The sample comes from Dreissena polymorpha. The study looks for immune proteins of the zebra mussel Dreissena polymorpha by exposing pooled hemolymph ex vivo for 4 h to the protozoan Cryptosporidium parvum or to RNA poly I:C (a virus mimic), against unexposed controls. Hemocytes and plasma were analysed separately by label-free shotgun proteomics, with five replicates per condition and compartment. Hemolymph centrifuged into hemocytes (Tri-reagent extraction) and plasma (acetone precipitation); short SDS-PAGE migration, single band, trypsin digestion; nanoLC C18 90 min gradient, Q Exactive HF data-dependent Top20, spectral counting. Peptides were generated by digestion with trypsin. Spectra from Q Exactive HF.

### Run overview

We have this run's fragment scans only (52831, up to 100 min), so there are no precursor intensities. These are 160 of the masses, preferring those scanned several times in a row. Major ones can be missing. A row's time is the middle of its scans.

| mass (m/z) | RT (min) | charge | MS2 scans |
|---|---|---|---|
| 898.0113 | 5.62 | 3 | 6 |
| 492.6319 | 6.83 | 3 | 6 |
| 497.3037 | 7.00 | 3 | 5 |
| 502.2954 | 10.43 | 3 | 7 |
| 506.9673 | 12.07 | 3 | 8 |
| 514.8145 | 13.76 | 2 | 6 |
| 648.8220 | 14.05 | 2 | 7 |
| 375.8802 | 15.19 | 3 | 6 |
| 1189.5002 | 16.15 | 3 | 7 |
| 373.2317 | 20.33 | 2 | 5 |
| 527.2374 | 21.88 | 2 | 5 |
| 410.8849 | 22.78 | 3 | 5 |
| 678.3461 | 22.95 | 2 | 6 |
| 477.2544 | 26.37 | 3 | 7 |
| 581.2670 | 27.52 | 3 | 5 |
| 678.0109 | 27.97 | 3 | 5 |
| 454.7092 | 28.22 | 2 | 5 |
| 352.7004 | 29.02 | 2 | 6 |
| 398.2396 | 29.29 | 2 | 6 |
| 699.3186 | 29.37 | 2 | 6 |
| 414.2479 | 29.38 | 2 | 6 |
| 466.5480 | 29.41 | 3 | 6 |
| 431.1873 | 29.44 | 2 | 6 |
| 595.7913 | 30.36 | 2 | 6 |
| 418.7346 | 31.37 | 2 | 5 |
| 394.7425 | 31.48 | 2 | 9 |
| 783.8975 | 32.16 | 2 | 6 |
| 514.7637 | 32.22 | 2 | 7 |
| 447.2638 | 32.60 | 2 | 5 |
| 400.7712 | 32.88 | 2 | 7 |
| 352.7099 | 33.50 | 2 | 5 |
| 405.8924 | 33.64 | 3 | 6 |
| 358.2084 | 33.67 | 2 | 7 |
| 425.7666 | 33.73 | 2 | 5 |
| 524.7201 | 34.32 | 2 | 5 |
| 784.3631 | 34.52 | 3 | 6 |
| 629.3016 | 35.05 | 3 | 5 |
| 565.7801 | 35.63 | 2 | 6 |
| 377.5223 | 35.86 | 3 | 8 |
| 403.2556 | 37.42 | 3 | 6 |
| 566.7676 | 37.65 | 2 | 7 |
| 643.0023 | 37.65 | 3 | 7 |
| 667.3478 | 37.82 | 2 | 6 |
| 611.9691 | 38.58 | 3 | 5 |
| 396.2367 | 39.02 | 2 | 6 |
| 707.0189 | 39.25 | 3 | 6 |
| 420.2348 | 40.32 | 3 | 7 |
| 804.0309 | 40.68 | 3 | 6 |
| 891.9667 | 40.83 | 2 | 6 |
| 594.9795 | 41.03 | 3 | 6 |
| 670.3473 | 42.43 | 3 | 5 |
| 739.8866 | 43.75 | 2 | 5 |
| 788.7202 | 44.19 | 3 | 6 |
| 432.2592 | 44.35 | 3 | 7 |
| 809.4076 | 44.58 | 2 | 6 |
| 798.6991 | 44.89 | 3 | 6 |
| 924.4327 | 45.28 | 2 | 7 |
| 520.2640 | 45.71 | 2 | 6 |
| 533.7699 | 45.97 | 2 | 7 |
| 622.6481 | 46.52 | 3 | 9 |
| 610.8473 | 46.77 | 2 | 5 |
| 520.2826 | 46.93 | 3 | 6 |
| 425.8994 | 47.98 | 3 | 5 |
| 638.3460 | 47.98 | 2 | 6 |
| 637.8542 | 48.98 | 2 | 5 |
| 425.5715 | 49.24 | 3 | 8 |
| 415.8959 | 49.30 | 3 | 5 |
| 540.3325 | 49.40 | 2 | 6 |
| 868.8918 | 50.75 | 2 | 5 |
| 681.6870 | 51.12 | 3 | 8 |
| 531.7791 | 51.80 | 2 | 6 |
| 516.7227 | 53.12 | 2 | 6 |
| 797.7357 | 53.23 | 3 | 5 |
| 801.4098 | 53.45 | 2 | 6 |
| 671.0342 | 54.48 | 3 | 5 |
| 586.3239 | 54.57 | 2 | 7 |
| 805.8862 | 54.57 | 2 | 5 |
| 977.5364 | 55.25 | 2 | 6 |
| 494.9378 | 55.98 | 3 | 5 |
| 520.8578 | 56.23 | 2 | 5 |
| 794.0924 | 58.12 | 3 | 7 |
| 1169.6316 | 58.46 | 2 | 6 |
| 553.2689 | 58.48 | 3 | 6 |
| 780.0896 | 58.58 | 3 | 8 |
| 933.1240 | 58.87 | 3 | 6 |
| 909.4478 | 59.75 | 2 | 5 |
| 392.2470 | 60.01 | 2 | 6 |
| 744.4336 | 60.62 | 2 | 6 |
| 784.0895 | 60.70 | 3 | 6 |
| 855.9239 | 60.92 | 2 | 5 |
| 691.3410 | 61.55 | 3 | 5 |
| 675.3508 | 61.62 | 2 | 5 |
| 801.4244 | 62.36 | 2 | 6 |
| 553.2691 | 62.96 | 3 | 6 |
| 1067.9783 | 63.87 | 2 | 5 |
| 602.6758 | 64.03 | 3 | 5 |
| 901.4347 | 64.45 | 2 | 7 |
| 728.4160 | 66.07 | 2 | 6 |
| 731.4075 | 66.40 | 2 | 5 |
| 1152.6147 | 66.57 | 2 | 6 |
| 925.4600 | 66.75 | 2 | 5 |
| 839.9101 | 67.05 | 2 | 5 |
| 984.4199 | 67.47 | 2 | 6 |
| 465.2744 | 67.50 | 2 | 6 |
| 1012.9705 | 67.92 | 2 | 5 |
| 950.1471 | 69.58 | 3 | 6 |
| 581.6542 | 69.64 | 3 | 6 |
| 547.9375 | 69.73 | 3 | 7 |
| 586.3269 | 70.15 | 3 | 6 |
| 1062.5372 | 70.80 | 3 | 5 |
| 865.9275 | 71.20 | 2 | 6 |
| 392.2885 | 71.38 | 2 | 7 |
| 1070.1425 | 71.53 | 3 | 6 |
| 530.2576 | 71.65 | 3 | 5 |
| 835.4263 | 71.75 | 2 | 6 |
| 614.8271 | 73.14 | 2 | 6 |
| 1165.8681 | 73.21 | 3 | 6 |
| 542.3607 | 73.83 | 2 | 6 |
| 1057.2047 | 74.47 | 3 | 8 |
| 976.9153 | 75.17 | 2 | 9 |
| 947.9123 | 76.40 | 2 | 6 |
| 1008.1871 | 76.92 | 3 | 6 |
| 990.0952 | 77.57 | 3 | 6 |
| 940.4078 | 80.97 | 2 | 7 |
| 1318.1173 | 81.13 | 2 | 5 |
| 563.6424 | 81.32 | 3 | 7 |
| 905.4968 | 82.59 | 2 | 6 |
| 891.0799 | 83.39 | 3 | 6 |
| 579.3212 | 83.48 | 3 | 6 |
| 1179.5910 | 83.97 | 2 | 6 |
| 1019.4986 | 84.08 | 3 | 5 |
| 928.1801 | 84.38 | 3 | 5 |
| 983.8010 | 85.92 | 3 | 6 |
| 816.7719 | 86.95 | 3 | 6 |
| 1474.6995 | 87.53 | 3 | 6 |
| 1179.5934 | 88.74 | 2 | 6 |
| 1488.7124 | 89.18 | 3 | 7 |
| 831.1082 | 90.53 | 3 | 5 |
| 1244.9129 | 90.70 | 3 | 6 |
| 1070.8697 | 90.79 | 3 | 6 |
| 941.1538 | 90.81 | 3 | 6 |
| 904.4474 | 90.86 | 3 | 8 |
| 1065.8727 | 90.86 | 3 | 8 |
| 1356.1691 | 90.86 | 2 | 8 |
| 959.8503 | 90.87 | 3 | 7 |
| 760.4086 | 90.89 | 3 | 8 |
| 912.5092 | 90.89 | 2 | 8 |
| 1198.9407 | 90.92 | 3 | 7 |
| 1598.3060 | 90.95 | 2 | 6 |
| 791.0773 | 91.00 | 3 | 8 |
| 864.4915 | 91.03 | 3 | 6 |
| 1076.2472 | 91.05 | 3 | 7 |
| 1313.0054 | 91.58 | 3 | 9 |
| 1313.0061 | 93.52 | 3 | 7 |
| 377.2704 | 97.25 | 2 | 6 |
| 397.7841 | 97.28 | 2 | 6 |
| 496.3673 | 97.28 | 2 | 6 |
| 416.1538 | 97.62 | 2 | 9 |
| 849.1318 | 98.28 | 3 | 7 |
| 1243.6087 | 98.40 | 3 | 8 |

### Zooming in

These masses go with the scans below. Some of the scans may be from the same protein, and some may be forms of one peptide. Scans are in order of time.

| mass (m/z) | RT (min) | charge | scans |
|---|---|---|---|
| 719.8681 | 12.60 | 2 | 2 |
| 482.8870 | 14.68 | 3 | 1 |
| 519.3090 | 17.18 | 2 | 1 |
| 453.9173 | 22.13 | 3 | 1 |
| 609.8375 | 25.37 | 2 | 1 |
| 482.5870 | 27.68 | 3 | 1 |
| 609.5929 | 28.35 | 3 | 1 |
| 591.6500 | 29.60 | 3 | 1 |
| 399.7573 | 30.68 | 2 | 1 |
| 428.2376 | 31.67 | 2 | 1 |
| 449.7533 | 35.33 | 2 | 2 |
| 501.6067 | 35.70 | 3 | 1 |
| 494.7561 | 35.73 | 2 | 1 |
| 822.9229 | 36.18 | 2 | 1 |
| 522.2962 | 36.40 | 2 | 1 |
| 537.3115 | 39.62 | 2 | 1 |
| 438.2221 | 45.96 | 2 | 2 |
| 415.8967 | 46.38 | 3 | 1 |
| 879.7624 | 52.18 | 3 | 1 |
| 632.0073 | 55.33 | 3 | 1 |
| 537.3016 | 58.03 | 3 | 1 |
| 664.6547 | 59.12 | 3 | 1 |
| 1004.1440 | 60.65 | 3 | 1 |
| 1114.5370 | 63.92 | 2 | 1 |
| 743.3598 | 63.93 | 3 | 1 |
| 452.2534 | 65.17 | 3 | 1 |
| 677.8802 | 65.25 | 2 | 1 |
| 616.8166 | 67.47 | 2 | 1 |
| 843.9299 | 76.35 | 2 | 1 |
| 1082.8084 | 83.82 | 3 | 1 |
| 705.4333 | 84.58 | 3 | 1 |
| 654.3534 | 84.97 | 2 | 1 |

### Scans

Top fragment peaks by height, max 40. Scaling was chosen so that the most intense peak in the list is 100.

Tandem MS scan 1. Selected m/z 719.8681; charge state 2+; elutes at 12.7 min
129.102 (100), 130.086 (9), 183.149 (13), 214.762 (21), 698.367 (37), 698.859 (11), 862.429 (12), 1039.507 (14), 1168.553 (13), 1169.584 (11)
Proposed sequence: KDRTMPMYLQR
Confidence: low
Also possible: nothing close
Ion assignments:
m/z 1039.507: y8

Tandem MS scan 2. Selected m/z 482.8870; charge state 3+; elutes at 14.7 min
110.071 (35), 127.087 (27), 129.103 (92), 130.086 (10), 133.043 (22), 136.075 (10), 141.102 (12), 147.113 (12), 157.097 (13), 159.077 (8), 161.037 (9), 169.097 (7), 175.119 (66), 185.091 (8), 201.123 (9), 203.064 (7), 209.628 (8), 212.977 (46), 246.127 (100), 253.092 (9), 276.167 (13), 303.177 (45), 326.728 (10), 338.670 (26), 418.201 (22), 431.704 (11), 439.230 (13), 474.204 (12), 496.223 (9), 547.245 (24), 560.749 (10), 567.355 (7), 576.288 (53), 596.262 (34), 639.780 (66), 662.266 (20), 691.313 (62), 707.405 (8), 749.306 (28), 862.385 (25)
Proposed sequence: APSAEEADEESRR
Confidence: high
Also possible: nothing close
Ion assignments:
m/z 175.119: y1 +R
m/z 209.628: y3^2+ +SR
m/z 338.670: y5^2+ +EE
m/z 862.385: y7 +AD
m/z 431.704: y7^2+
m/z 496.223: y8^2+ +E
m/z 560.749: y9^2+ +E
m/z 596.262: y10^2+ +A
m/z 639.780: y11^2+ +S
m/z 169.097: b2 +AP
m/z 141.102: a2

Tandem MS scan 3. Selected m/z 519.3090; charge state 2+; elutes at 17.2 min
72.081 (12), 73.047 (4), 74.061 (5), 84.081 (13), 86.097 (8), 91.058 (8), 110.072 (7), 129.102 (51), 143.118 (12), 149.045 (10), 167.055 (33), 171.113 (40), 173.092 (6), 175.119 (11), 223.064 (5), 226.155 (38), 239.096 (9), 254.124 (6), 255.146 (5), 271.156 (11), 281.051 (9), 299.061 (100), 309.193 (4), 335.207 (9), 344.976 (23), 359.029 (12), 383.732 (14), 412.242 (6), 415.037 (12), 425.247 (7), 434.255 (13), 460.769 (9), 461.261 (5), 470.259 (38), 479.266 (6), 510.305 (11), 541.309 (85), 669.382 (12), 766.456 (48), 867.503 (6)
Proposed sequence: VATPKPATPR
Confidence: high
Also possible: nothing close
Ion assignments:
m/z 175.119: y1 +R
m/z 541.309: y5
m/z 271.156: y5^2+
m/z 335.207: y6^2+ +K
m/z 867.503: y8 +TP
m/z 434.255: y8^2+
m/z 171.113: b2 +VA
m/z 766.456: b8
m/z 383.732: b8^2+
m/z 255.146: y2-NH3
m/z 425.247: y8-H2O^2+
m/z 460.769: y9-H2O^2+
m/z 461.261: y9-NH3^2+
m/z 143.118: a2
m/z 510.305: p-H2O^2+
m/z 173.092: AT internal
m/z 226.155: PK internal
m/z 72.081: immonium V
m/z 74.061: immonium T
m/z 84.081: immonium K-NH3

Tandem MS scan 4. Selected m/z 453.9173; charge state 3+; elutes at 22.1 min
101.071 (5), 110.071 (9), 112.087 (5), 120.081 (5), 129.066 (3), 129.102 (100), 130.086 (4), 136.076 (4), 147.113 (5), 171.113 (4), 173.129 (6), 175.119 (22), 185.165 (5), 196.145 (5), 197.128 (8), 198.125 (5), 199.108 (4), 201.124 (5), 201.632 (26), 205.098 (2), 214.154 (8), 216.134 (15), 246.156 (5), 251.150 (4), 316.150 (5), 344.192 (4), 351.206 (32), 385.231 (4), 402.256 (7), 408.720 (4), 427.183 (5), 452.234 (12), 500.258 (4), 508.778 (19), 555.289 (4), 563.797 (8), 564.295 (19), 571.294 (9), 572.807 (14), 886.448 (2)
Proposed sequence: SKQLSDIADARR
Confidence: high
Also possible: nothing close
Ion assignments:
m/z 175.119: y1 +R
m/z 402.256: y3 +AR
m/z 201.632: y3^2+
m/z 351.206: y6^2+ +IAD
m/z 408.720: y7^2+ +D
m/z 452.234: y8^2+ +S
m/z 508.778: y9^2+ +L
m/z 572.807: y10^2+ +Q
m/z 216.134: b2 +SK
m/z 344.192: b3 +Q
m/z 385.231: y3-NH3
m/z 500.258: y4-NH3
m/z 571.294: y5-NH3
m/z 563.797: y10-H2O^2+
m/z 564.295: y10-NH3^2+
m/z 198.125: b2-H2O
m/z 199.108: b2-NH3
m/z 173.129: LS-CO internal
m/z 201.124: LS internal
m/z 316.150: LSD internal
m/z 101.071: immonium Q
m/z 112.087: immonium R-NH3

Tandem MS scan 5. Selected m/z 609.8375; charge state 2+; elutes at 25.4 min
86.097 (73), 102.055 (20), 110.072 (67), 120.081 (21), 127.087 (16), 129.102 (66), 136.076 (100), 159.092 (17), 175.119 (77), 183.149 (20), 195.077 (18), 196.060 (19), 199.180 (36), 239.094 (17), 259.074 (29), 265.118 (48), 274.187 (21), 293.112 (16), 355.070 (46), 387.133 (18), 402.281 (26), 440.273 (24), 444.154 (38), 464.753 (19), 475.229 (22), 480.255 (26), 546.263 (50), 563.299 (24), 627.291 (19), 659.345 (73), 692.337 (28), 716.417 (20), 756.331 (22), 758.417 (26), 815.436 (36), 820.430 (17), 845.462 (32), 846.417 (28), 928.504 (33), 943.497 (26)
Proposed sequence: ILM[Oxidation]EYIHKR
Confidence: high
Also possible: nothing close
Ion assignments:
m/z 175.119: y1 +R
m/z 440.273: y3 +HK
m/z 716.417: y5 +YI
m/z 845.462: y6 +E
m/z 928.504: y7-CH4SO
m/z 199.180: a2
m/z 86.097: immonium L/I
m/z 102.055: immonium E
m/z 110.072: immonium H
m/z 136.076: immonium Y

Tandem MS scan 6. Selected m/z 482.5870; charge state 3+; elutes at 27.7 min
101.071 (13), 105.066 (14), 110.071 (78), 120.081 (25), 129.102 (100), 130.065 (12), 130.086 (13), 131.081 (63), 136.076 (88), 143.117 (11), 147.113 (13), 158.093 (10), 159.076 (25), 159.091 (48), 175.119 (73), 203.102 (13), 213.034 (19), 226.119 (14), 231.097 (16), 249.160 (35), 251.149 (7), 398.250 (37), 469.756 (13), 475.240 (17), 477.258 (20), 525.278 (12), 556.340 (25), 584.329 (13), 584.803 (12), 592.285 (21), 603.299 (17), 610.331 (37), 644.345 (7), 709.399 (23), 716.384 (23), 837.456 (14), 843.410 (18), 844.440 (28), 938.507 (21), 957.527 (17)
Proposed sequence: IYTETQVYKGSR with an M+1 precursor
Confidence: high
Also possible: nothing close
Ion assignments:
m/z 175.119: y1 +R
m/z 610.331: y5
m/z 709.399: y6 +V
m/z 837.456: y7 +Q
m/z 938.507: y8 +T
m/z 469.756: y8^2+
m/z 584.803: y10^2+ +TE
m/z 158.093: y1-NH3
m/z 525.278: y9-H2O^2+
m/z 249.160: a2
m/z 101.071: immonium Q
m/z 136.076: immonium Y

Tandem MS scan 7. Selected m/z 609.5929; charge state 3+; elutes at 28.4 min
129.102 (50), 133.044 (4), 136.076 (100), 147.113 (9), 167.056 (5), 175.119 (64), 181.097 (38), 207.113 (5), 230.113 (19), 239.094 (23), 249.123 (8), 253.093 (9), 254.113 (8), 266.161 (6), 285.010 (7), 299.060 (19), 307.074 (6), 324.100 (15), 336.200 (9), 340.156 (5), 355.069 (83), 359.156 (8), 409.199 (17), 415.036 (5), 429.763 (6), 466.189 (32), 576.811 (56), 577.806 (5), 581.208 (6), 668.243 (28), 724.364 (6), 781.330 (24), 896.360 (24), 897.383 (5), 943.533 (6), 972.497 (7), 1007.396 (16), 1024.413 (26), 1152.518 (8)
Proposed sequence: YC[Carbamidomethyl]VDHKQDISDMC[Carbamidomethyl]R
Confidence: high
Also possible: nothing close
Ion assignments:
m/z 175.119: y1 +R
m/z 466.189: y3 +MC[Carbamidomethyl]
m/z 581.208: y4 +D
m/z 668.243: y5 +S
m/z 781.330: y6 +I
m/z 896.360: y7 +D
m/z 1024.413: y8 +Q
m/z 1152.518: y9 +K
m/z 324.100: b2 +YC[Carbamidomethyl]
m/z 1007.396: y8-NH3
m/z 253.093: DH internal
m/z 266.161: HK internal
m/z 133.044: immonium C(cam)
m/z 136.076: immonium Y

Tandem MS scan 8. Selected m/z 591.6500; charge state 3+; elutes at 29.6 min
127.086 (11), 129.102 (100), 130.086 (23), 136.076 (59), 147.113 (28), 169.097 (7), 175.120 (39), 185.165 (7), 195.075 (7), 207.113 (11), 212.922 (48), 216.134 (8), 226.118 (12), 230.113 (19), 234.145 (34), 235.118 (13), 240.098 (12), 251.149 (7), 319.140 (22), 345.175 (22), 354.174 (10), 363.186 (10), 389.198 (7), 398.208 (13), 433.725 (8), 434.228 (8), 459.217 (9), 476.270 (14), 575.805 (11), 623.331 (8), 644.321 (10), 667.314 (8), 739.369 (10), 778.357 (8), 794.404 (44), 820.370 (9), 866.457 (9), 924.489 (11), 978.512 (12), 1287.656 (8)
Proposed sequence: KNKEHSAAIGNFLESK
Confidence: high
Also possible: nothing close
Ion assignments:
m/z 147.113: y1 +K
m/z 234.145: y2 +S
m/z 363.186: y3 +E
m/z 476.270: y4 +L
m/z 623.331: y5 +F
m/z 794.404: y7 +GN
m/z 978.512: y9 +AI
m/z 398.208: b7^2+
m/z 866.457: b8 +A
m/z 433.725: b8^2+
m/z 575.805: b11^2+ +IGN
m/z 129.102: y1-H2O
m/z 130.086: y1-NH3
m/z 216.134: y2-H2O
m/z 345.175: y3-H2O
m/z 226.118: b2-NH3
m/z 354.174: b6-NH3^2+
m/z 389.198: b7-H2O^2+
m/z 230.113: SAA internal
m/z 319.140: GNF internal
m/z 434.228: b8^2+ iso1

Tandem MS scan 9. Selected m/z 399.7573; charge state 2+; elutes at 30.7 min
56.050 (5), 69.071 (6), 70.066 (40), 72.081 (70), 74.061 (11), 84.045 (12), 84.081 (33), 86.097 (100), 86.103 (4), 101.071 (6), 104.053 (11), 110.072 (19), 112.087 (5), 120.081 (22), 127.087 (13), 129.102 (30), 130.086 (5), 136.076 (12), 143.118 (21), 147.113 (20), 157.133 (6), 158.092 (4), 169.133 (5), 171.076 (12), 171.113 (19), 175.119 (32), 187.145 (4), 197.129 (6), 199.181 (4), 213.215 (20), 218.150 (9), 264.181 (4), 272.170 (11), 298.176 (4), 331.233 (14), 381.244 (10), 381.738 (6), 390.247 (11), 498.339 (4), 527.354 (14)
Proposed sequence: VATPVIAK
Confidence: high
Also possible: nothing close
Ion assignments:
m/z 147.113: y1 +K
m/z 218.150: y2 +A
m/z 331.233: y3 +I
m/z 527.354: y5 +PV
m/z 264.181: y5^2+
m/z 171.113: b2 +VA
m/z 129.102: y1-H2O
m/z 130.086: y1-NH3
m/z 143.118: a2
m/z 169.133: PV-CO internal
m/z 197.129: PV internal
m/z 298.176: TPV internal
m/z 70.066: immonium P
m/z 72.081: immonium V
m/z 74.061: immonium T
m/z 84.081: immonium K-NH3
m/z 86.097: immonium L/I

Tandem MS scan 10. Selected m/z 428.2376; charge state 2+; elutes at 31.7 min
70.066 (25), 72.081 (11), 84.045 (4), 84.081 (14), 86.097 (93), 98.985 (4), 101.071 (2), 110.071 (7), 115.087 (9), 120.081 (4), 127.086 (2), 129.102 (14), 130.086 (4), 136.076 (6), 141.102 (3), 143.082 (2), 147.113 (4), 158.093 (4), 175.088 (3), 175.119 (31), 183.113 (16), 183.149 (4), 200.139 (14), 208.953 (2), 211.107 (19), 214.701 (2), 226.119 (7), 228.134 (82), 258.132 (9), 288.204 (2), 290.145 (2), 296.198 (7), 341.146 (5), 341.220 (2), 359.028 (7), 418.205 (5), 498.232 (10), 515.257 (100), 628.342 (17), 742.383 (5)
Proposed sequence: LNIPQDR
Confidence: high
Also possible: nothing close
Ion assignments:
m/z 175.119: y1 +R
m/z 290.145: y2 +D
m/z 418.205: y3 +Q
m/z 515.257: y4 +P
m/z 258.132: y4^2+
m/z 628.342: y5 +I
m/z 742.383: y6 +N
m/z 228.134: b2 +LN
m/z 341.220: b3 +I
m/z 158.093: y1-NH3
m/z 498.232: y4-NH3
m/z 211.107: b2-NH3
m/z 200.139: a2
m/z 226.119: PQ internal
m/z 341.146: PQD internal
m/z 70.066: immonium P
m/z 84.045: immonium Q-NH3
m/z 86.097: immonium L/I
m/z 101.071: immonium Q

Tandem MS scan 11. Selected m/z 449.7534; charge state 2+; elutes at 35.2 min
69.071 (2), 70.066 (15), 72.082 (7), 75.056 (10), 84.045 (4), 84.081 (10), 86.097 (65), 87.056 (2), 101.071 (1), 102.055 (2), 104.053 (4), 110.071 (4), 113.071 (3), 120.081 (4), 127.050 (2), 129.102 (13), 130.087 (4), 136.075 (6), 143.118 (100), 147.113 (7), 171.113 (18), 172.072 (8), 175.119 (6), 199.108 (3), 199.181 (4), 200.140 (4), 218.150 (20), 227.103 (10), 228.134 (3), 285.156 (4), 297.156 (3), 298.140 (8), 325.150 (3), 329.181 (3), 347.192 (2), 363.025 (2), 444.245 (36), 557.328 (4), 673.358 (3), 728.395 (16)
Proposed sequence: GIGNLPEAK
Confidence: high
Also possible: nothing close
Ion assignments:
m/z 147.113: y1 +K
m/z 218.150: y2 +A
m/z 347.192: y3 +E
m/z 444.245: y4 +P
m/z 557.328: y5 +L
m/z 728.395: y7 +GN
m/z 171.113: b2 +GI
m/z 228.134: b3 +G
m/z 129.102: y1-H2O
m/z 130.087: y1-NH3
m/z 329.181: y3-H2O
m/z 325.150: b4-NH3
m/z 143.118: a2
m/z 200.140: a3
m/z 172.072: GN internal
m/z 199.108: PE-CO internal
m/z 227.103: PE internal
m/z 285.156: IGN internal
m/z 298.140: PEA internal
m/z 70.066: immonium P
m/z 84.045: immonium E-H2O
m/z 84.081: immonium K-NH3
m/z 86.097: immonium L/I
m/z 87.056: immonium N
m/z 102.055: immonium E

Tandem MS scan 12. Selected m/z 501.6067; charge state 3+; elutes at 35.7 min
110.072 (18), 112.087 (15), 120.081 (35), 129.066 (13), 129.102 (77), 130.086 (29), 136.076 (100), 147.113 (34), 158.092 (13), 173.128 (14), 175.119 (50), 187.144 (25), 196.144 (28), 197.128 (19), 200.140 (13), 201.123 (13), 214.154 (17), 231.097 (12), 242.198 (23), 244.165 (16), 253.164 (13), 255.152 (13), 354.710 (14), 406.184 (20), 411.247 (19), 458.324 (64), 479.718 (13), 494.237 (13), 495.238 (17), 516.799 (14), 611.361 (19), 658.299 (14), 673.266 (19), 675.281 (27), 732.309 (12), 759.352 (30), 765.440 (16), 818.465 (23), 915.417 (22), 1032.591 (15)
Proposed sequence: NENITITKEEALK
Confidence: fairly high
Also possible: nothing close
Ion assignments:
m/z 147.113: y1 +K
m/z 818.465: y7
m/z 1032.591: y9 +TI
m/z 516.799: y9^2+
m/z 129.102: y1-H2O
m/z 130.086: y1-NH3

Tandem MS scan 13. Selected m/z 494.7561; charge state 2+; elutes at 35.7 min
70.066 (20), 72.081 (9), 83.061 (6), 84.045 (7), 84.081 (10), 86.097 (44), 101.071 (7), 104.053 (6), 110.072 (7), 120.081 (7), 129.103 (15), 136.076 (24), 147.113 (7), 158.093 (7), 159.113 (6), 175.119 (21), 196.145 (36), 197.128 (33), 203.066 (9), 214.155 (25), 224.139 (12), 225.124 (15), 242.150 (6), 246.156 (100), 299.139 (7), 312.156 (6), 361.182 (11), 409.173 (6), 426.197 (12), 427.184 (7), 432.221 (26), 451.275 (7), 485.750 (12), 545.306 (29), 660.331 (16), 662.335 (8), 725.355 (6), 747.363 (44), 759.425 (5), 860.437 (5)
Proposed sequence: QLSDIADAR
Confidence: high
Also possible: nothing close
Ion assignments:
m/z 175.119: y1 +R
m/z 246.156: y2 +A
m/z 361.182: y3 +D
m/z 432.221: y4 +A
m/z 545.306: y5 +I
m/z 660.331: y6 +D
m/z 747.363: y7 +S
m/z 242.150: b2 +QL
m/z 158.093: y1-NH3
m/z 224.139: b2-H2O
m/z 225.124: b2-NH3
m/z 312.156: b3-NH3
m/z 426.197: b4-H2O
m/z 427.184: b4-NH3
m/z 101.071: a1
m/z 214.155: a2
m/z 485.750: p-H2O^2+
m/z 203.066: SD internal
m/z 84.045: immonium Q-NH3
m/z 86.097: immonium L/I

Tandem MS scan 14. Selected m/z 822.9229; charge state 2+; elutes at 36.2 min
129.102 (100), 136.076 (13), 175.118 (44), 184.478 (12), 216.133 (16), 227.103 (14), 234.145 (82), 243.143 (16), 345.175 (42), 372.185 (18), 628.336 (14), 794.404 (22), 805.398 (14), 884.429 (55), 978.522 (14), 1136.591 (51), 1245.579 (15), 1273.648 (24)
Against scan 8, the neutral mass is about 128.10 Da lighter. Shared peaks include that scan's y2, y7 and y9.
Proposed sequence: NKEHSAAIGNFLESK
Confidence: fairly high
Also possible: nothing close
Ion assignments:
m/z 234.145: y2 +SK
m/z 794.404: y7
m/z 978.522: y9 +AI
m/z 1136.591: y11 +SA
m/z 1273.648: y12 +H
m/z 243.143: b2 +NK
m/z 372.185: b3 +E
m/z 129.102: y1-H2O
m/z 216.133: y2-H2O
m/z 345.175: y3-H2O
m/z 628.336: y12-H2O^2+

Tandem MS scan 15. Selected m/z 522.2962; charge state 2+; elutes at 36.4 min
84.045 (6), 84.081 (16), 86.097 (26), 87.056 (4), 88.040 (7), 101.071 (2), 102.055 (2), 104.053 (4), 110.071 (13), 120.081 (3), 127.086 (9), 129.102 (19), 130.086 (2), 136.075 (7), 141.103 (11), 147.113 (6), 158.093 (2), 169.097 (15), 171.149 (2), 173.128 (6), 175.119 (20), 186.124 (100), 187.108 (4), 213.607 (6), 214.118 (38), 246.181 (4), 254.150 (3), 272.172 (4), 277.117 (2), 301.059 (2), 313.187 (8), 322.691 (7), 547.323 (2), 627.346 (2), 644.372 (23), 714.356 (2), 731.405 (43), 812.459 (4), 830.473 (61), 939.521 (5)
Proposed sequence: NVVSPSTALR
Confidence: high
Also possible: nothing close
Ion assignments:
m/z 175.119: y1 +R
m/z 547.323: y5
m/z 644.372: y6 +P
m/z 322.691: y6^2+
m/z 731.405: y7 +S
m/z 830.473: y8 +V
m/z 214.118: b2 +NV
m/z 313.187: b3 +V
m/z 158.093: y1-NH3
m/z 627.346: y6-NH3
m/z 812.459: y8-H2O
m/z 87.056: a1
m/z 186.124: a2
m/z 169.097: VS-H2O internal
m/z 187.108: VS internal
m/z 86.097: immonium L/I

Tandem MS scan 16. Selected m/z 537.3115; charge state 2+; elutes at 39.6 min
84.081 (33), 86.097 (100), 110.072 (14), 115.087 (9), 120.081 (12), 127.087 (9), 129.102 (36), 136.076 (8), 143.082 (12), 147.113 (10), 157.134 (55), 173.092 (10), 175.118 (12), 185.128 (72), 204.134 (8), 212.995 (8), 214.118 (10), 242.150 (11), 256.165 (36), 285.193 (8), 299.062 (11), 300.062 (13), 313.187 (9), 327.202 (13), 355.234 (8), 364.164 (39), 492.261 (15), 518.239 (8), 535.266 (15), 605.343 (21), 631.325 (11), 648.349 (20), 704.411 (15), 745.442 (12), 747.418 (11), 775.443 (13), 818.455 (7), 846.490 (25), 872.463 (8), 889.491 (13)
Proposed sequence: LAAAVLK[Carbamyl]C[Carbamidomethyl]GK
Confidence: fairly high
Also possible: nothing close
Ion assignments:
m/z 147.113: y1 +K
m/z 204.134: y2 +G
m/z 364.164: y3 +C[Carbamidomethyl]
m/z 535.266: y4 +K[Carbamyl]
m/z 648.349: y5 +L
m/z 747.418: y6 +V
m/z 818.455: y7 +A
m/z 889.491: y8 +A
m/z 185.128: b2 +LA
m/z 256.165: b3 +A
m/z 327.202: b4 +A
m/z 129.102: y1-H2O
m/z 518.239: y4-NH3
m/z 631.325: y5-NH3
m/z 872.463: y8-NH3
m/z 157.134: a2
m/z 115.087: AA-CO internal
m/z 143.082: AA internal
m/z 214.118: AAA internal
m/z 242.150: AAV internal
m/z 285.193: LK[Carbamyl] internal
m/z 313.187: AAAV internal
m/z 355.234: AAVL internal
m/z 84.081: immonium K-NH3
m/z 86.097: immonium L/I

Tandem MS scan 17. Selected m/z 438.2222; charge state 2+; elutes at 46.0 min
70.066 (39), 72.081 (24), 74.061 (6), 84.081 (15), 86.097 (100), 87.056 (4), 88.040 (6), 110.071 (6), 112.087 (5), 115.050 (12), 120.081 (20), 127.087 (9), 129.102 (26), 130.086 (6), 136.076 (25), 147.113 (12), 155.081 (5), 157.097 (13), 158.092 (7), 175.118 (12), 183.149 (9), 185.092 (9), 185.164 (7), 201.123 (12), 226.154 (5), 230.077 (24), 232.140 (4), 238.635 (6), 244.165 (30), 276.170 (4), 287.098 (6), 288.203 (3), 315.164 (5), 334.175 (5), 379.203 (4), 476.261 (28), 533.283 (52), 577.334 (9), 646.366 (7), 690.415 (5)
Proposed sequence: GGDLGPFGR
Confidence: high
Also possible: nothing close
Ion assignments:
m/z 175.118: y1 +R
m/z 232.140: y2 +G
m/z 476.261: y4 +PF
m/z 238.635: y4^2+
m/z 533.283: y5 +G
m/z 646.366: y6 +L
m/z 115.050: b2 +GG
m/z 230.077: b3 +D
m/z 158.092: y1-NH3
m/z 87.056: a2
m/z 127.087: GP-CO internal
m/z 155.081: GP internal
m/z 70.066: immonium P
m/z 86.097: immonium L/I
m/z 88.040: immonium D
m/z 112.087: immonium R-NH3
m/z 120.081: immonium F

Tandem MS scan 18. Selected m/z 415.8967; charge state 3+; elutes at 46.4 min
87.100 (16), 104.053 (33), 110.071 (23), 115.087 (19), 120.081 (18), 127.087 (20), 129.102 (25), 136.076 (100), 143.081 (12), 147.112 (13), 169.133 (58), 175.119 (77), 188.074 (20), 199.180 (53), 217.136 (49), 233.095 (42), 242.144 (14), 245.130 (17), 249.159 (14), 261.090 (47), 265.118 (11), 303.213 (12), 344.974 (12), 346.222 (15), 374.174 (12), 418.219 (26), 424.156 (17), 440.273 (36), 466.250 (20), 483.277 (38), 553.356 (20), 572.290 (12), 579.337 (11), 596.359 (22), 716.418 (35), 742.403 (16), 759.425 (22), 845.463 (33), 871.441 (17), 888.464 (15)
Proposed sequence: ILMEYIHK[Carbamyl]R
Confidence: fairly high
Also possible: nothing close
Ion assignments:
m/z 175.119: y1 +R
m/z 346.222: y2 +K[Carbamyl]
m/z 483.277: y3 +H
m/z 242.144: y3^2+
m/z 596.359: y4 +I
m/z 759.425: y5 +Y
m/z 888.464: y6 +E
m/z 466.250: y3-NH3
m/z 579.337: y4-NH3
m/z 742.403: y5-NH3
m/z 871.441: y6-NH3
m/z 199.180: a2
m/z 217.136: LM-CO internal
m/z 233.095: ME-CO internal
m/z 245.130: LM internal
m/z 261.090: ME internal
m/z 374.174: LME internal
m/z 424.156: MEY internal
m/z 104.053: immonium M
m/z 110.071: immonium H
m/z 136.076: immonium Y

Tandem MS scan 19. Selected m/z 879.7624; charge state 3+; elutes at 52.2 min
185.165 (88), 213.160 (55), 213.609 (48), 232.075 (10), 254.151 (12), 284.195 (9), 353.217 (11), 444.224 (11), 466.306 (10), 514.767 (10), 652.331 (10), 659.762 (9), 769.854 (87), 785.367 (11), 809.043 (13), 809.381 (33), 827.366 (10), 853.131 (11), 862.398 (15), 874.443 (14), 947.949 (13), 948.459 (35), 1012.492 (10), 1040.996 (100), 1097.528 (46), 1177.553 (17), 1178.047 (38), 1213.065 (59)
Proposed sequence: VIAC[Carbamidomethyl]IGEKLDEREAGNTEAVC[Carbamidomethyl]FR
Confidence: fairly high
Also possible: nothing close
Ion assignments:
m/z 652.331: y5
m/z 769.854: y13^2+
m/z 827.366: y14^2+ +D
m/z 947.949: y16^2+ +KL
m/z 1012.492: y17^2+ +E
m/z 1040.996: y18^2+ +G
m/z 1097.528: y19^2+ +I
m/z 1177.553: y20^2+ +C[Carbamidomethyl]
m/z 785.367: y20^3+
m/z 1213.065: y21^2+ +A
m/z 809.043: y21^3+
m/z 213.160: b2 +VI
m/z 284.195: b3 +A
m/z 444.224: b4 +C[Carbamidomethyl]
m/z 185.165: a2
m/z 232.075: AC[Carbamidomethyl] internal
m/z 809.381: y21^3+ iso1
m/z 1178.047: y20^2+ iso1

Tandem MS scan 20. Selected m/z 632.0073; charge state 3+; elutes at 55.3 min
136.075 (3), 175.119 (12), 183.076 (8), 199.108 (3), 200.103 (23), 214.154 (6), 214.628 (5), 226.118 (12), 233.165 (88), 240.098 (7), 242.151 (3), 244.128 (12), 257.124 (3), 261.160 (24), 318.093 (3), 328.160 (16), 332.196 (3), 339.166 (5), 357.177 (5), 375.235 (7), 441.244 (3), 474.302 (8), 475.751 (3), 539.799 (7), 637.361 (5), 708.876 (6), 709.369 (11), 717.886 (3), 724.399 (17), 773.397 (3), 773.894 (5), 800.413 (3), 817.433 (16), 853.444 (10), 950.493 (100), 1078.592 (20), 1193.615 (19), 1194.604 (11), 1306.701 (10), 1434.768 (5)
Proposed sequence: unassigned

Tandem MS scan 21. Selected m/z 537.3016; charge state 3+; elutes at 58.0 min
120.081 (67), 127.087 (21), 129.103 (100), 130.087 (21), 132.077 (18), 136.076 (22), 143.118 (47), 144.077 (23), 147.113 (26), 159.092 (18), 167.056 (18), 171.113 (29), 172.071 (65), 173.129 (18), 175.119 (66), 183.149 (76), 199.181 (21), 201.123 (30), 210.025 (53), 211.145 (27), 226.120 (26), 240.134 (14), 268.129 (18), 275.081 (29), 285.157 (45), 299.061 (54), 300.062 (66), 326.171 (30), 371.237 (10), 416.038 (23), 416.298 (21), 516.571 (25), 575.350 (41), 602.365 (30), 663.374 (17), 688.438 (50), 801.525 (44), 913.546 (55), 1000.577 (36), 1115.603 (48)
Proposed sequence: NGLPLDSPTIADKLR
Confidence: high
Also possible: nothing close
Ion assignments:
m/z 175.119: y1 +R
m/z 416.298: y3 +KL
m/z 602.365: y5 +AD
m/z 913.546: y8 +PTI
m/z 1000.577: y9 +S
m/z 1115.603: y10 +D
m/z 663.374: y12^2+ +PL
m/z 172.071: b2 +NG
m/z 285.157: b3 +L
m/z 268.129: b3-NH3
m/z 144.077: a2
m/z 326.171: PLD internal

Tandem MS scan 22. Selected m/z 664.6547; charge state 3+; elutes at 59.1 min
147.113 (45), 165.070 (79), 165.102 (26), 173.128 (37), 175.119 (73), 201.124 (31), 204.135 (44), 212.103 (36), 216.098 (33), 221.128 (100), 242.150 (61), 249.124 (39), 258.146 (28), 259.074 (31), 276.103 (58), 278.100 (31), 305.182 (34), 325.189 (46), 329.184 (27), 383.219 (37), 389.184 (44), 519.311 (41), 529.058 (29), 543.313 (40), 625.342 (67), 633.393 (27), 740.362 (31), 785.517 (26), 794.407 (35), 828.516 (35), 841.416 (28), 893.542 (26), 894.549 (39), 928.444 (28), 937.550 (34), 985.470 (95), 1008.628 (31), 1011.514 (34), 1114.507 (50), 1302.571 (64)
Proposed sequence: IQTFSIGMEGSTDLEHAR
Confidence: high
Also possible: nothing close
Ion assignments:
m/z 175.119: y1 +R
m/z 383.219: y3 +HA
m/z 625.342: y5 +LE
m/z 740.362: y6 +D
m/z 841.416: y7 +T
m/z 928.444: y8 +S
m/z 985.470: y9 +G
m/z 1114.507: y10 +E
m/z 1302.571: y12 +GM
m/z 242.150: b2 +IQ
m/z 325.189: b3-H2O
m/z 258.146: SIG internal
m/z 389.184: SIGM internal

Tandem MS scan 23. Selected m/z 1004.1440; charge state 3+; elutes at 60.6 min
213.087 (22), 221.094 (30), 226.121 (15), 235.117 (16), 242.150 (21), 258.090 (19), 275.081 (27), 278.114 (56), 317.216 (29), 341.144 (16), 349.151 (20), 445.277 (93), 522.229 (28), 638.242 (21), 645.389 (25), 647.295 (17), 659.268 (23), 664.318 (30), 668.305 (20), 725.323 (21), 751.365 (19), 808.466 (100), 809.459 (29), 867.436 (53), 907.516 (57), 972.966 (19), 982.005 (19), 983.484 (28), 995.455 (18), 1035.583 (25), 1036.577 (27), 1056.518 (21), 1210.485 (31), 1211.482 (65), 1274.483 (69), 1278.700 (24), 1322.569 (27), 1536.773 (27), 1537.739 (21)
Proposed sequence: VVPDQM[Oxidation]MSHGGTTDPC[Carbamidomethyl]GSVQVYSIGALGK with an M+3 precursor
Confidence: low
Also possible: VVPDQMM[Oxidation]SHGGTTDPC[Carbamidomethyl]GSVQVYSIGALGK with an M+3 precursor (very low)
Ion assignments (top candidate):
m/z 317.216: y3 +LGK
m/z 445.277: y5 +GA
m/z 645.389: y7 +SI
m/z 808.466: y8 +Y
m/z 907.516: y9 +V
m/z 1035.583: y10 +Q
m/z 1278.700: y13 +GSV
m/z 867.436: y17-H2O^2+
m/z 668.305: b6-H2O
m/z 242.150: IGA internal
m/z 341.144: PDQ internal
m/z 1036.577: y10 iso1

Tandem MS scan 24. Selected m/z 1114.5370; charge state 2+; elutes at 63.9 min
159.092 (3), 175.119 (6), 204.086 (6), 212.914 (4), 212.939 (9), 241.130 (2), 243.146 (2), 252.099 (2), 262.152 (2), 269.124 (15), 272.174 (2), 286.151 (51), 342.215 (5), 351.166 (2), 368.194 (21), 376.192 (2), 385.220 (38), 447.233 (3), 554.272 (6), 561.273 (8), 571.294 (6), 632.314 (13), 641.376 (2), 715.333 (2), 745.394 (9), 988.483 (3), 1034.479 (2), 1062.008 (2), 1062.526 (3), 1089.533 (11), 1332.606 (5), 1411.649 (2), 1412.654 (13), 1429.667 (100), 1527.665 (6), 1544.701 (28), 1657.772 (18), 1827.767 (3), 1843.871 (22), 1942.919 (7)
Proposed sequence: NK[Carbamyl]VWLDPNETNEIANANSR
Confidence: fairly high
Also possible: nothing close
Ion assignments:
m/z 175.119: y1 +R
m/z 262.152: y2 +S
m/z 376.192: y3 +N
m/z 447.233: y4 +A
m/z 561.273: y5 +N
m/z 632.314: y6 +A
m/z 745.394: y7 +I
m/z 988.483: y9 +NE
m/z 1089.533: y10 +T
m/z 1332.606: y12 +NE
m/z 1429.667: y13 +P
m/z 715.333: y13^2+
m/z 1544.701: y14 +D
m/z 1657.772: y15 +L
m/z 1843.871: y16 +W
m/z 1942.919: y17 +V
m/z 286.151: b2 +NK[Carbamyl]
m/z 385.220: b3 +V
m/z 571.294: b4 +W
m/z 1411.649: y13-H2O
m/z 1412.654: y13-NH3
m/z 1527.665: y14-NH3
m/z 269.124: b2-NH3
m/z 368.194: b3-NH3
m/z 554.272: b4-NH3
m/z 159.092: immonium W

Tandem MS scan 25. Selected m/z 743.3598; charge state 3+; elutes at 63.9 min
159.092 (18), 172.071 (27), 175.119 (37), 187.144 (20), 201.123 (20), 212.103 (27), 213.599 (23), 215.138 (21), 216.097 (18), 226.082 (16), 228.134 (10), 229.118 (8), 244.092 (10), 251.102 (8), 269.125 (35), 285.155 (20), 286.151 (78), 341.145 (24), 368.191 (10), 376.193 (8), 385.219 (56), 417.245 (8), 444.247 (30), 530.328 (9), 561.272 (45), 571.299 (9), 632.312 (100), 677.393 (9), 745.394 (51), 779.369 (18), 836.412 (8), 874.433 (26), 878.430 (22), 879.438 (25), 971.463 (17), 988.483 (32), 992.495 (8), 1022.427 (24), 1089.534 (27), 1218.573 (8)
Same neutral mass as scan 24, in a different charge state and at about the same time. Recurring here: that scan's b4, y1, y3, y5, y6, y7, y9 and y10.
Proposed sequence: NK[Carbamyl]VWLDPNETNEIANANSR
Confidence: medium
Also possible: [Carbamyl]-NKVWLDPNETNEIANANSR (very low)
Ion assignments (top candidate):
m/z 175.119: y1 +R
m/z 376.193: y3 +NS
m/z 561.272: y5 +NA
m/z 632.312: y6 +A
m/z 745.394: y7 +I
m/z 874.433: y8 +E
m/z 988.483: y9 +N
m/z 1089.534: y10 +T
m/z 1218.573: y11 +E
m/z 286.151: b2 +NK[Carbamyl]
m/z 385.219: b3 +V
m/z 571.299: b4 +W
m/z 971.463: y9-NH3
m/z 269.125: b2-NH3
m/z 368.191: b3-NH3
m/z 879.438: b7-NH3
m/z 992.495: b8-H2O
m/z 201.123: LD-CO internal
m/z 212.103: PN internal
m/z 216.097: TN internal
m/z 226.082: NE-H2O internal
m/z 229.118: LD internal
m/z 244.092: NE internal
m/z 341.145: PNE internal
m/z 159.092: immonium W

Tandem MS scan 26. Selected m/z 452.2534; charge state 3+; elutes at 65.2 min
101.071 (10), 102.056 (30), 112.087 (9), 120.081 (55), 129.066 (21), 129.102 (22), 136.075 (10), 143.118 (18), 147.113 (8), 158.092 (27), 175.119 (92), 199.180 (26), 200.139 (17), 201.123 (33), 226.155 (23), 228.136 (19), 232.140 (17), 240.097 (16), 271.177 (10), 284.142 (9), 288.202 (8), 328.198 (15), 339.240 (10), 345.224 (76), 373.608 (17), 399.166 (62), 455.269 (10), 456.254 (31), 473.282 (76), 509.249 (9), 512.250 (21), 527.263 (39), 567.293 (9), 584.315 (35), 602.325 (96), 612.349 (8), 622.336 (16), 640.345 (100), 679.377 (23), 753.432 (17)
Proposed sequence: KPWDLIEQGLR
Confidence: high
Also possible: nothing close
Ion assignments:
m/z 175.119: y1 +R
m/z 288.202: y2 +L
m/z 345.224: y3 +G
m/z 473.282: y4 +Q
m/z 602.325: y5 +E
m/z 226.155: b2 +KP
m/z 527.263: b4 +WD
m/z 640.345: b5 +L
m/z 753.432: b6 +I
m/z 158.092: y1-NH3
m/z 271.177: y2-NH3
m/z 328.198: y3-NH3
m/z 455.269: y4-H2O
m/z 456.254: y4-NH3
m/z 584.315: y5-H2O
m/z 509.249: b4-H2O
m/z 622.336: b5-H2O
m/z 612.349: a5
m/z 399.166: PWD internal
m/z 512.250: PWDL internal
m/z 101.071: immonium Q
m/z 102.056: immonium E
m/z 112.087: immonium R-NH3

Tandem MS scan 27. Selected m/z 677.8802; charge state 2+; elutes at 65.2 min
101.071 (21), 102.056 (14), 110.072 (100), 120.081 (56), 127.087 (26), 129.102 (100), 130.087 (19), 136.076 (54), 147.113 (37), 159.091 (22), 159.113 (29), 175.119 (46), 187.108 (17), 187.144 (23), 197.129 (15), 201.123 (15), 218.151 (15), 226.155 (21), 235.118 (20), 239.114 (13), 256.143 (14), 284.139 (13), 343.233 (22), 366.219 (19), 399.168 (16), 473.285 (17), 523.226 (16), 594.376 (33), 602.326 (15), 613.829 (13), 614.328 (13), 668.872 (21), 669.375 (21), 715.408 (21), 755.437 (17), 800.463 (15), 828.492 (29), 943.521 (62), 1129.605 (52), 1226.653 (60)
Same neutral mass as scan 26, at another charge and at about the same time. Shared peaks include that scan's b2, y1, y4 and y5.
Proposed sequence: KPWDLIEQGLR
Confidence: high
Also possible: nothing close
Ion assignments:
m/z 175.119: y1 +R
m/z 473.285: y4 +QGL
m/z 602.326: y5 +E
m/z 715.408: y6 +I
m/z 828.492: y7 +L
m/z 943.521: y8 +D
m/z 1129.605: y9 +W
m/z 1226.653: y10 +P
m/z 613.829: y10^2+
m/z 226.155: b2 +KP
m/z 668.872: p-H2O^2+
m/z 399.168: PWD internal
m/z 101.071: immonium Q
m/z 102.056: immonium E
m/z 159.091: immonium W
m/z 614.328: y10^2+ iso1
m/z 669.375: p-H2O^2+ iso1

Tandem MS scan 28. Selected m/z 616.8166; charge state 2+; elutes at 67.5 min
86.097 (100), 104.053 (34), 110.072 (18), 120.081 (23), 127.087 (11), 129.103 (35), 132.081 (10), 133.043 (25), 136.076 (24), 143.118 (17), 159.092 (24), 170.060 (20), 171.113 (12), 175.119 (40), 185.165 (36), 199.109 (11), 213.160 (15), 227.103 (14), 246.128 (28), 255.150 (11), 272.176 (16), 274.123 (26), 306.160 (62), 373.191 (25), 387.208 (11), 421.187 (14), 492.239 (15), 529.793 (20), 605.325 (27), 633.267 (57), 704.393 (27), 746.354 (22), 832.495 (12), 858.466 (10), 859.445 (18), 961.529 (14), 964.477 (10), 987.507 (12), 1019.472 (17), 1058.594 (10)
Proposed sequence: no peptide assigned

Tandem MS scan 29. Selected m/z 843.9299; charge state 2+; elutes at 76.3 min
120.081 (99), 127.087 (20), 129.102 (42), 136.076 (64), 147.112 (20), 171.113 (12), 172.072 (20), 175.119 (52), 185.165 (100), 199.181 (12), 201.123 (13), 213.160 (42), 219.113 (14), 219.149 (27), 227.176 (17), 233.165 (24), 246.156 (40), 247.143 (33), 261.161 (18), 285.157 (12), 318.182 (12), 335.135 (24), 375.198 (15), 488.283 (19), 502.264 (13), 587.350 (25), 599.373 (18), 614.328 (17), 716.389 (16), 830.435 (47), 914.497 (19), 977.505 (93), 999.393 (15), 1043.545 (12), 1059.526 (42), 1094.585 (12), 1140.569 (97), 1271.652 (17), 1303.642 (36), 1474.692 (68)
Proposed sequence: VIGNYYFNEVLEAR
Confidence: high
Also possible: nothing close
Ion assignments:
m/z 175.119: y1 +R
m/z 246.156: y2 +A
m/z 375.198: y3 +E
m/z 488.283: y4 +L
m/z 587.350: y5 +V
m/z 716.389: y6 +E
m/z 830.435: y7 +N
m/z 977.505: y8 +F
m/z 1140.569: y9 +Y
m/z 1303.642: y10 +Y
m/z 1474.692: y12 +GN
m/z 213.160: b2 +VI
m/z 185.165: a2
m/z 171.113: IG internal
m/z 172.072: GN internal
m/z 285.157: IGN internal
m/z 335.135: GNY internal
m/z 120.081: immonium F
m/z 136.076: immonium Y

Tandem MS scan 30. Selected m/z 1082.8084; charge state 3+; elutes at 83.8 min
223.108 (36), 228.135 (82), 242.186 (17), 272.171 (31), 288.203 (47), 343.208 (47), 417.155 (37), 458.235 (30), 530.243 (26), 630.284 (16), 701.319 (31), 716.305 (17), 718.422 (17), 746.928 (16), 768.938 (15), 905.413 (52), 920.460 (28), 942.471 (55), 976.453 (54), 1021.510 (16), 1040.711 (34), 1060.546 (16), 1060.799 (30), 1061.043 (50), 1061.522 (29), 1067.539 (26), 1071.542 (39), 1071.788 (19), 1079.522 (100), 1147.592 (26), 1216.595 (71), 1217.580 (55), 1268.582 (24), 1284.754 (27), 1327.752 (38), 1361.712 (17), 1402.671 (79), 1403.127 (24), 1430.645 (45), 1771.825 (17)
Proposed sequence: LNIPQDRFYITYMDIAGN[Deamidated]DC[Carbamidomethyl]GYEGDTFG
Confidence: very low
Also possible: LNIPQDRFYITYMDIAGNDC[Carbamidomethyl]GYEGDTFG with an M+1 precursor (very low)
Ion assignments (top candidate):
m/z 223.108: y2 +FG
m/z 228.135: b2 +LN
m/z 1147.592: b9
m/z 1361.712: b11 +IT
m/z 942.471: b15^2+

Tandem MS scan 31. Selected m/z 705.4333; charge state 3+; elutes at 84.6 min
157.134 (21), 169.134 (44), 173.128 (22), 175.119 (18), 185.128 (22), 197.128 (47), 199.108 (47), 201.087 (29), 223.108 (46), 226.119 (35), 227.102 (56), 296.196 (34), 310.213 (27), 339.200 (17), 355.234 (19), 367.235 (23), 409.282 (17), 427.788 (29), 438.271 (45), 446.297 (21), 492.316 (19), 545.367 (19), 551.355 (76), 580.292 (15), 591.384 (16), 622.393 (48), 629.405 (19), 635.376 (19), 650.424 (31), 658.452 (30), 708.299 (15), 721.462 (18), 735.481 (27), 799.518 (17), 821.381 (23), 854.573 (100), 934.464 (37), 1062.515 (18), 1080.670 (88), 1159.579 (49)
Proposed sequence: IAPVVAALVAEPEPVIVTVVK
Confidence: high
Also possible: nothing close
Ion assignments:
m/z 173.128: y3^2+ +VVK
m/z 446.297: y4 +T
m/z 545.367: y5 +V
m/z 658.452: y6 +I
m/z 854.573: y8 +PV
m/z 427.788: y8^2+
m/z 492.316: y9^2+ +E
m/z 1080.670: y10 +P
m/z 185.128: b2 +IA
m/z 551.355: b6
m/z 622.393: b7 +A
m/z 735.481: b8 +L
m/z 157.134: a2
m/z 169.134: PV-CO internal
m/z 197.128: PV internal
m/z 199.108: EP-CO internal
m/z 201.087: AE internal
m/z 227.102: EP internal
m/z 296.196: PVV internal
m/z 310.213: PVI internal
m/z 355.234: VAAL internal
m/z 367.235: APVV internal
m/z 409.282: PVIV internal
m/z 438.271: PVVAA internal
m/z 635.376: PEPVIV internal

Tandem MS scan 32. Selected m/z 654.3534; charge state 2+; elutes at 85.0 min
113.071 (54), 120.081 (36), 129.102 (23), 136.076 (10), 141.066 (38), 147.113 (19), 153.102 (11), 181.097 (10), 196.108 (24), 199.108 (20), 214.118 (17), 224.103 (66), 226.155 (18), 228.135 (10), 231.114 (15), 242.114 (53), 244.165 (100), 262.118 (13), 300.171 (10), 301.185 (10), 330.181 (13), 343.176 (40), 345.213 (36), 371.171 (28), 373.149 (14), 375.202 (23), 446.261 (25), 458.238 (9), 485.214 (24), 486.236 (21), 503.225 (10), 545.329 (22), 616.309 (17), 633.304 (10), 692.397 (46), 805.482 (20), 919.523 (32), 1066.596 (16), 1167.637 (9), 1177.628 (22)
Proposed sequence: [Carbamyl]-PTFNIFVTTPK
Confidence: medium
Also possible: nothing close
Ion assignments:
m/z 147.113: y1 +K
m/z 244.165: y2 +P
m/z 345.213: y3 +T
m/z 446.261: y4 +T
m/z 545.329: y5 +V
m/z 692.397: y6 +F
m/z 805.482: y7 +I
m/z 919.523: y8 +N
m/z 1066.596: y9 +F
m/z 1167.637: y10 +T
m/z 141.066: b1 +[Carbamyl]-P
m/z 242.114: b2 +T
m/z 503.225: b4 +FN
m/z 616.309: b5 +I
m/z 129.102: y1-H2O
m/z 226.155: y2-H2O
m/z 224.103: b2-H2O
m/z 371.171: b3-H2O
m/z 485.214: b4-H2O
m/z 113.071: a1
m/z 214.118: a2
m/z 181.097: TP-H2O internal
m/z 199.108: TP internal
m/z 228.135: NI internal
m/z 262.118: FN internal
m/z 375.202: FNI internal
m/z 120.081: immonium F

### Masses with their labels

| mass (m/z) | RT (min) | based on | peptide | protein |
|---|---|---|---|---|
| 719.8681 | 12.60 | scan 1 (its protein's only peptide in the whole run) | KDRTMPMYLQR (uncertain) | NACHT domain-containing protein (A0A9D3YXW2), if the peptide is right (rests on one peptide) |
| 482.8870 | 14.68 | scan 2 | APSAEEADEESRR | Asparagine synthetase [glutamine-hydrolyzing] (A0A9D4NBL2) |
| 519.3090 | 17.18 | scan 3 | VATPKPATPR | FHA domain-containing protein (A0A9D3YWY0) |
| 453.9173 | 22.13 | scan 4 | SKQLSDIADARR | Ribosomal protein L19 (A0A9D4NQE4) |
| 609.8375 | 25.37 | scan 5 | ILM[Oxidation]EYIHKR | Ribosomal protein L19 (A0A9D4NQE4) |
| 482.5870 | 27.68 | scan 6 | IYTETQVYKGSR with an M+1 precursor | NADH dehydrogenase [ubiquinone] 1 beta subcomplex subunit 6 (A0A9D4QYL7) |
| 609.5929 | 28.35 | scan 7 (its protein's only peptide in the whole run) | YC[Carbamidomethyl]VDHKQDISDMC[Carbamidomethyl]R | Uncharacterized protein (A0A9D4N9H6) (rests on one peptide) |
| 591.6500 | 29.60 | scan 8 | KNKEHSAAIGNFLESK | L-dopachrome isomerase (A0A9D4S3R0) |
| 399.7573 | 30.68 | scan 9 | VATPVIAK | FHA domain-containing protein (A0A9D3YWY0) |
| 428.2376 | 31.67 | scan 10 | LNIPQDR | L-dopachrome isomerase (A0A9D4S3R0) |
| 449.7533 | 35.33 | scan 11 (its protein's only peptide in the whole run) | GIGNLPEAK | Uncharacterized protein (A0A9D4RIJ4) (rests on one peptide) |
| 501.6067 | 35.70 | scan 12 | NENITITKEEALK | peptidylprolyl isomerase (A0A9D4EGV2) |
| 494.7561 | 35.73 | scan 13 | QLSDIADAR | Ribosomal protein L19 (A0A9D4NQE4) |
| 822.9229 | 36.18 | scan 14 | NKEHSAAIGNFLESK | L-dopachrome isomerase (A0A9D4S3R0) |
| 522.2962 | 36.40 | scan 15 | NVVSPSTALR | NADH dehydrogenase [ubiquinone] 1 beta subcomplex subunit 6 (A0A9D4QYL7) |
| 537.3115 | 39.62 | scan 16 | LAAAVLK[Carbamyl]C[Carbamidomethyl]GK | Ribosomal protein L19 (A0A9D4NQE4) |
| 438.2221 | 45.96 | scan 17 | GGDLGPFGR | peptidylprolyl isomerase (A0A9D4EGV2) |
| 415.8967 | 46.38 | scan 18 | ILMEYIHK[Carbamyl]R | Ribosomal protein L19 (A0A9D4NQE4) |
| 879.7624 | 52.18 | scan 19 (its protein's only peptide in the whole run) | VIAC[Carbamidomethyl]IGEKLDEREAGNTEAVC[Carbamidomethyl]FR | Triosephosphate isomerase (A0A9D4H2U0) (rests on one peptide) |
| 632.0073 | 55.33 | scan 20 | not assigned | - |
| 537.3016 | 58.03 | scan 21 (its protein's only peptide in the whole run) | NGLPLDSPTIADKLR | Sulfatase N-terminal domain-containing protein (A0A9D3Y7I1) (rests on one peptide) |
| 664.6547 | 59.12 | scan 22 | IQTFSIGMEGSTDLEHAR | Asparagine synthetase [glutamine-hydrolyzing] (A0A9D4NBL2) |
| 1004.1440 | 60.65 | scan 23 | VVPDQM[Oxidation]MSHGGTTDPC[Carbamidomethyl]GSVQVYSIGALGK with an M+3 precursor (site uncertain) | L-dopachrome isomerase (A0A9D4S3R0) |
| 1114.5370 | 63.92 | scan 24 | NK[Carbamyl]VWLDPNETNEIANANSR | Ribosomal protein L19 (A0A9D4NQE4) |
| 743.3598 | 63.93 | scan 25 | NK[Carbamyl]VWLDPNETNEIANANSR (site uncertain) | Ribosomal protein L19 (A0A9D4NQE4) |
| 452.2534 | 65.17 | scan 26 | KPWDLIEQGLR | NADH dehydrogenase [ubiquinone] 1 beta subcomplex subunit 6 (A0A9D4QYL7) |
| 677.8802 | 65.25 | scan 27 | KPWDLIEQGLR | NADH dehydrogenase [ubiquinone] 1 beta subcomplex subunit 6 (A0A9D4QYL7) |
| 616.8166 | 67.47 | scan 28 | not assigned | - |
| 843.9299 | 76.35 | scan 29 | VIGNYYFNEVLEAR | Uncharacterized protein (A0A9D4KTA5) |
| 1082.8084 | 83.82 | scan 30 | LNIPQDRFYITYMDIAGN[Deamidated]DC[Carbamidomethyl]GYEGDTFG (only a guess) | L-dopachrome isomerase (A0A9D4S3R0), if the peptide is right |
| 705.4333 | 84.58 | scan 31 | IAPVVAALVAEPEPVIVTVVK | FHA domain-containing protein (A0A9D3YWY0) |
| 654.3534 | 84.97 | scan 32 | [Carbamyl]-PTFNIFVTTPK (uncertain) | L-dopachrome isomerase (A0A9D4S3R0), if the peptide is right |

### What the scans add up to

- Scans 2 and 22: 2 peptides of Asparagine synthetase [glutamine-hydrolyzing] (DPMN_014774, A0A9D4NBL2). These scans cover residues 279-296 and 376-388 of its 553 residues.
- Scans 3, 9 and 31: 3 peptides of FHA domain-containing protein (DPMN_065973, A0A9D3YWY0). These scans cover residues 290-299, 1508-1515 and 1778-1798 of its 1868 residues.
- Scans 4, 5, 13, 16, 18, 24 and 25: 5 peptides of Ribosomal protein L19 (DPMN_022613, A0A9D4NQE4). These scans cover residues 10-38, 137-145 and 152-163 of its 195 residues.
- Scans 6, 15, 26 and 27: 3 peptides of NADH dehydrogenase [ubiquinone] 1 beta subcomplex subunit 6 (DPMN_089876, A0A9D4QYL7). These scans cover residues 37-48 and 108-128 of its 200 residues.
- Scans 8, 10, 14 and 23: 4 peptides of L-dopachrome isomerase (DPMN_014726, A0A9D4S3R0). These scans cover residues 42-93 of its 114 residues. Scans 30 and 32 may belong here too.
- Scans 12 and 17: 2 peptides of peptidylprolyl isomerase (DPMN_157167, A0A9D4EGV2). These scans cover residues 339-351 and 383-391 of its 427 residues.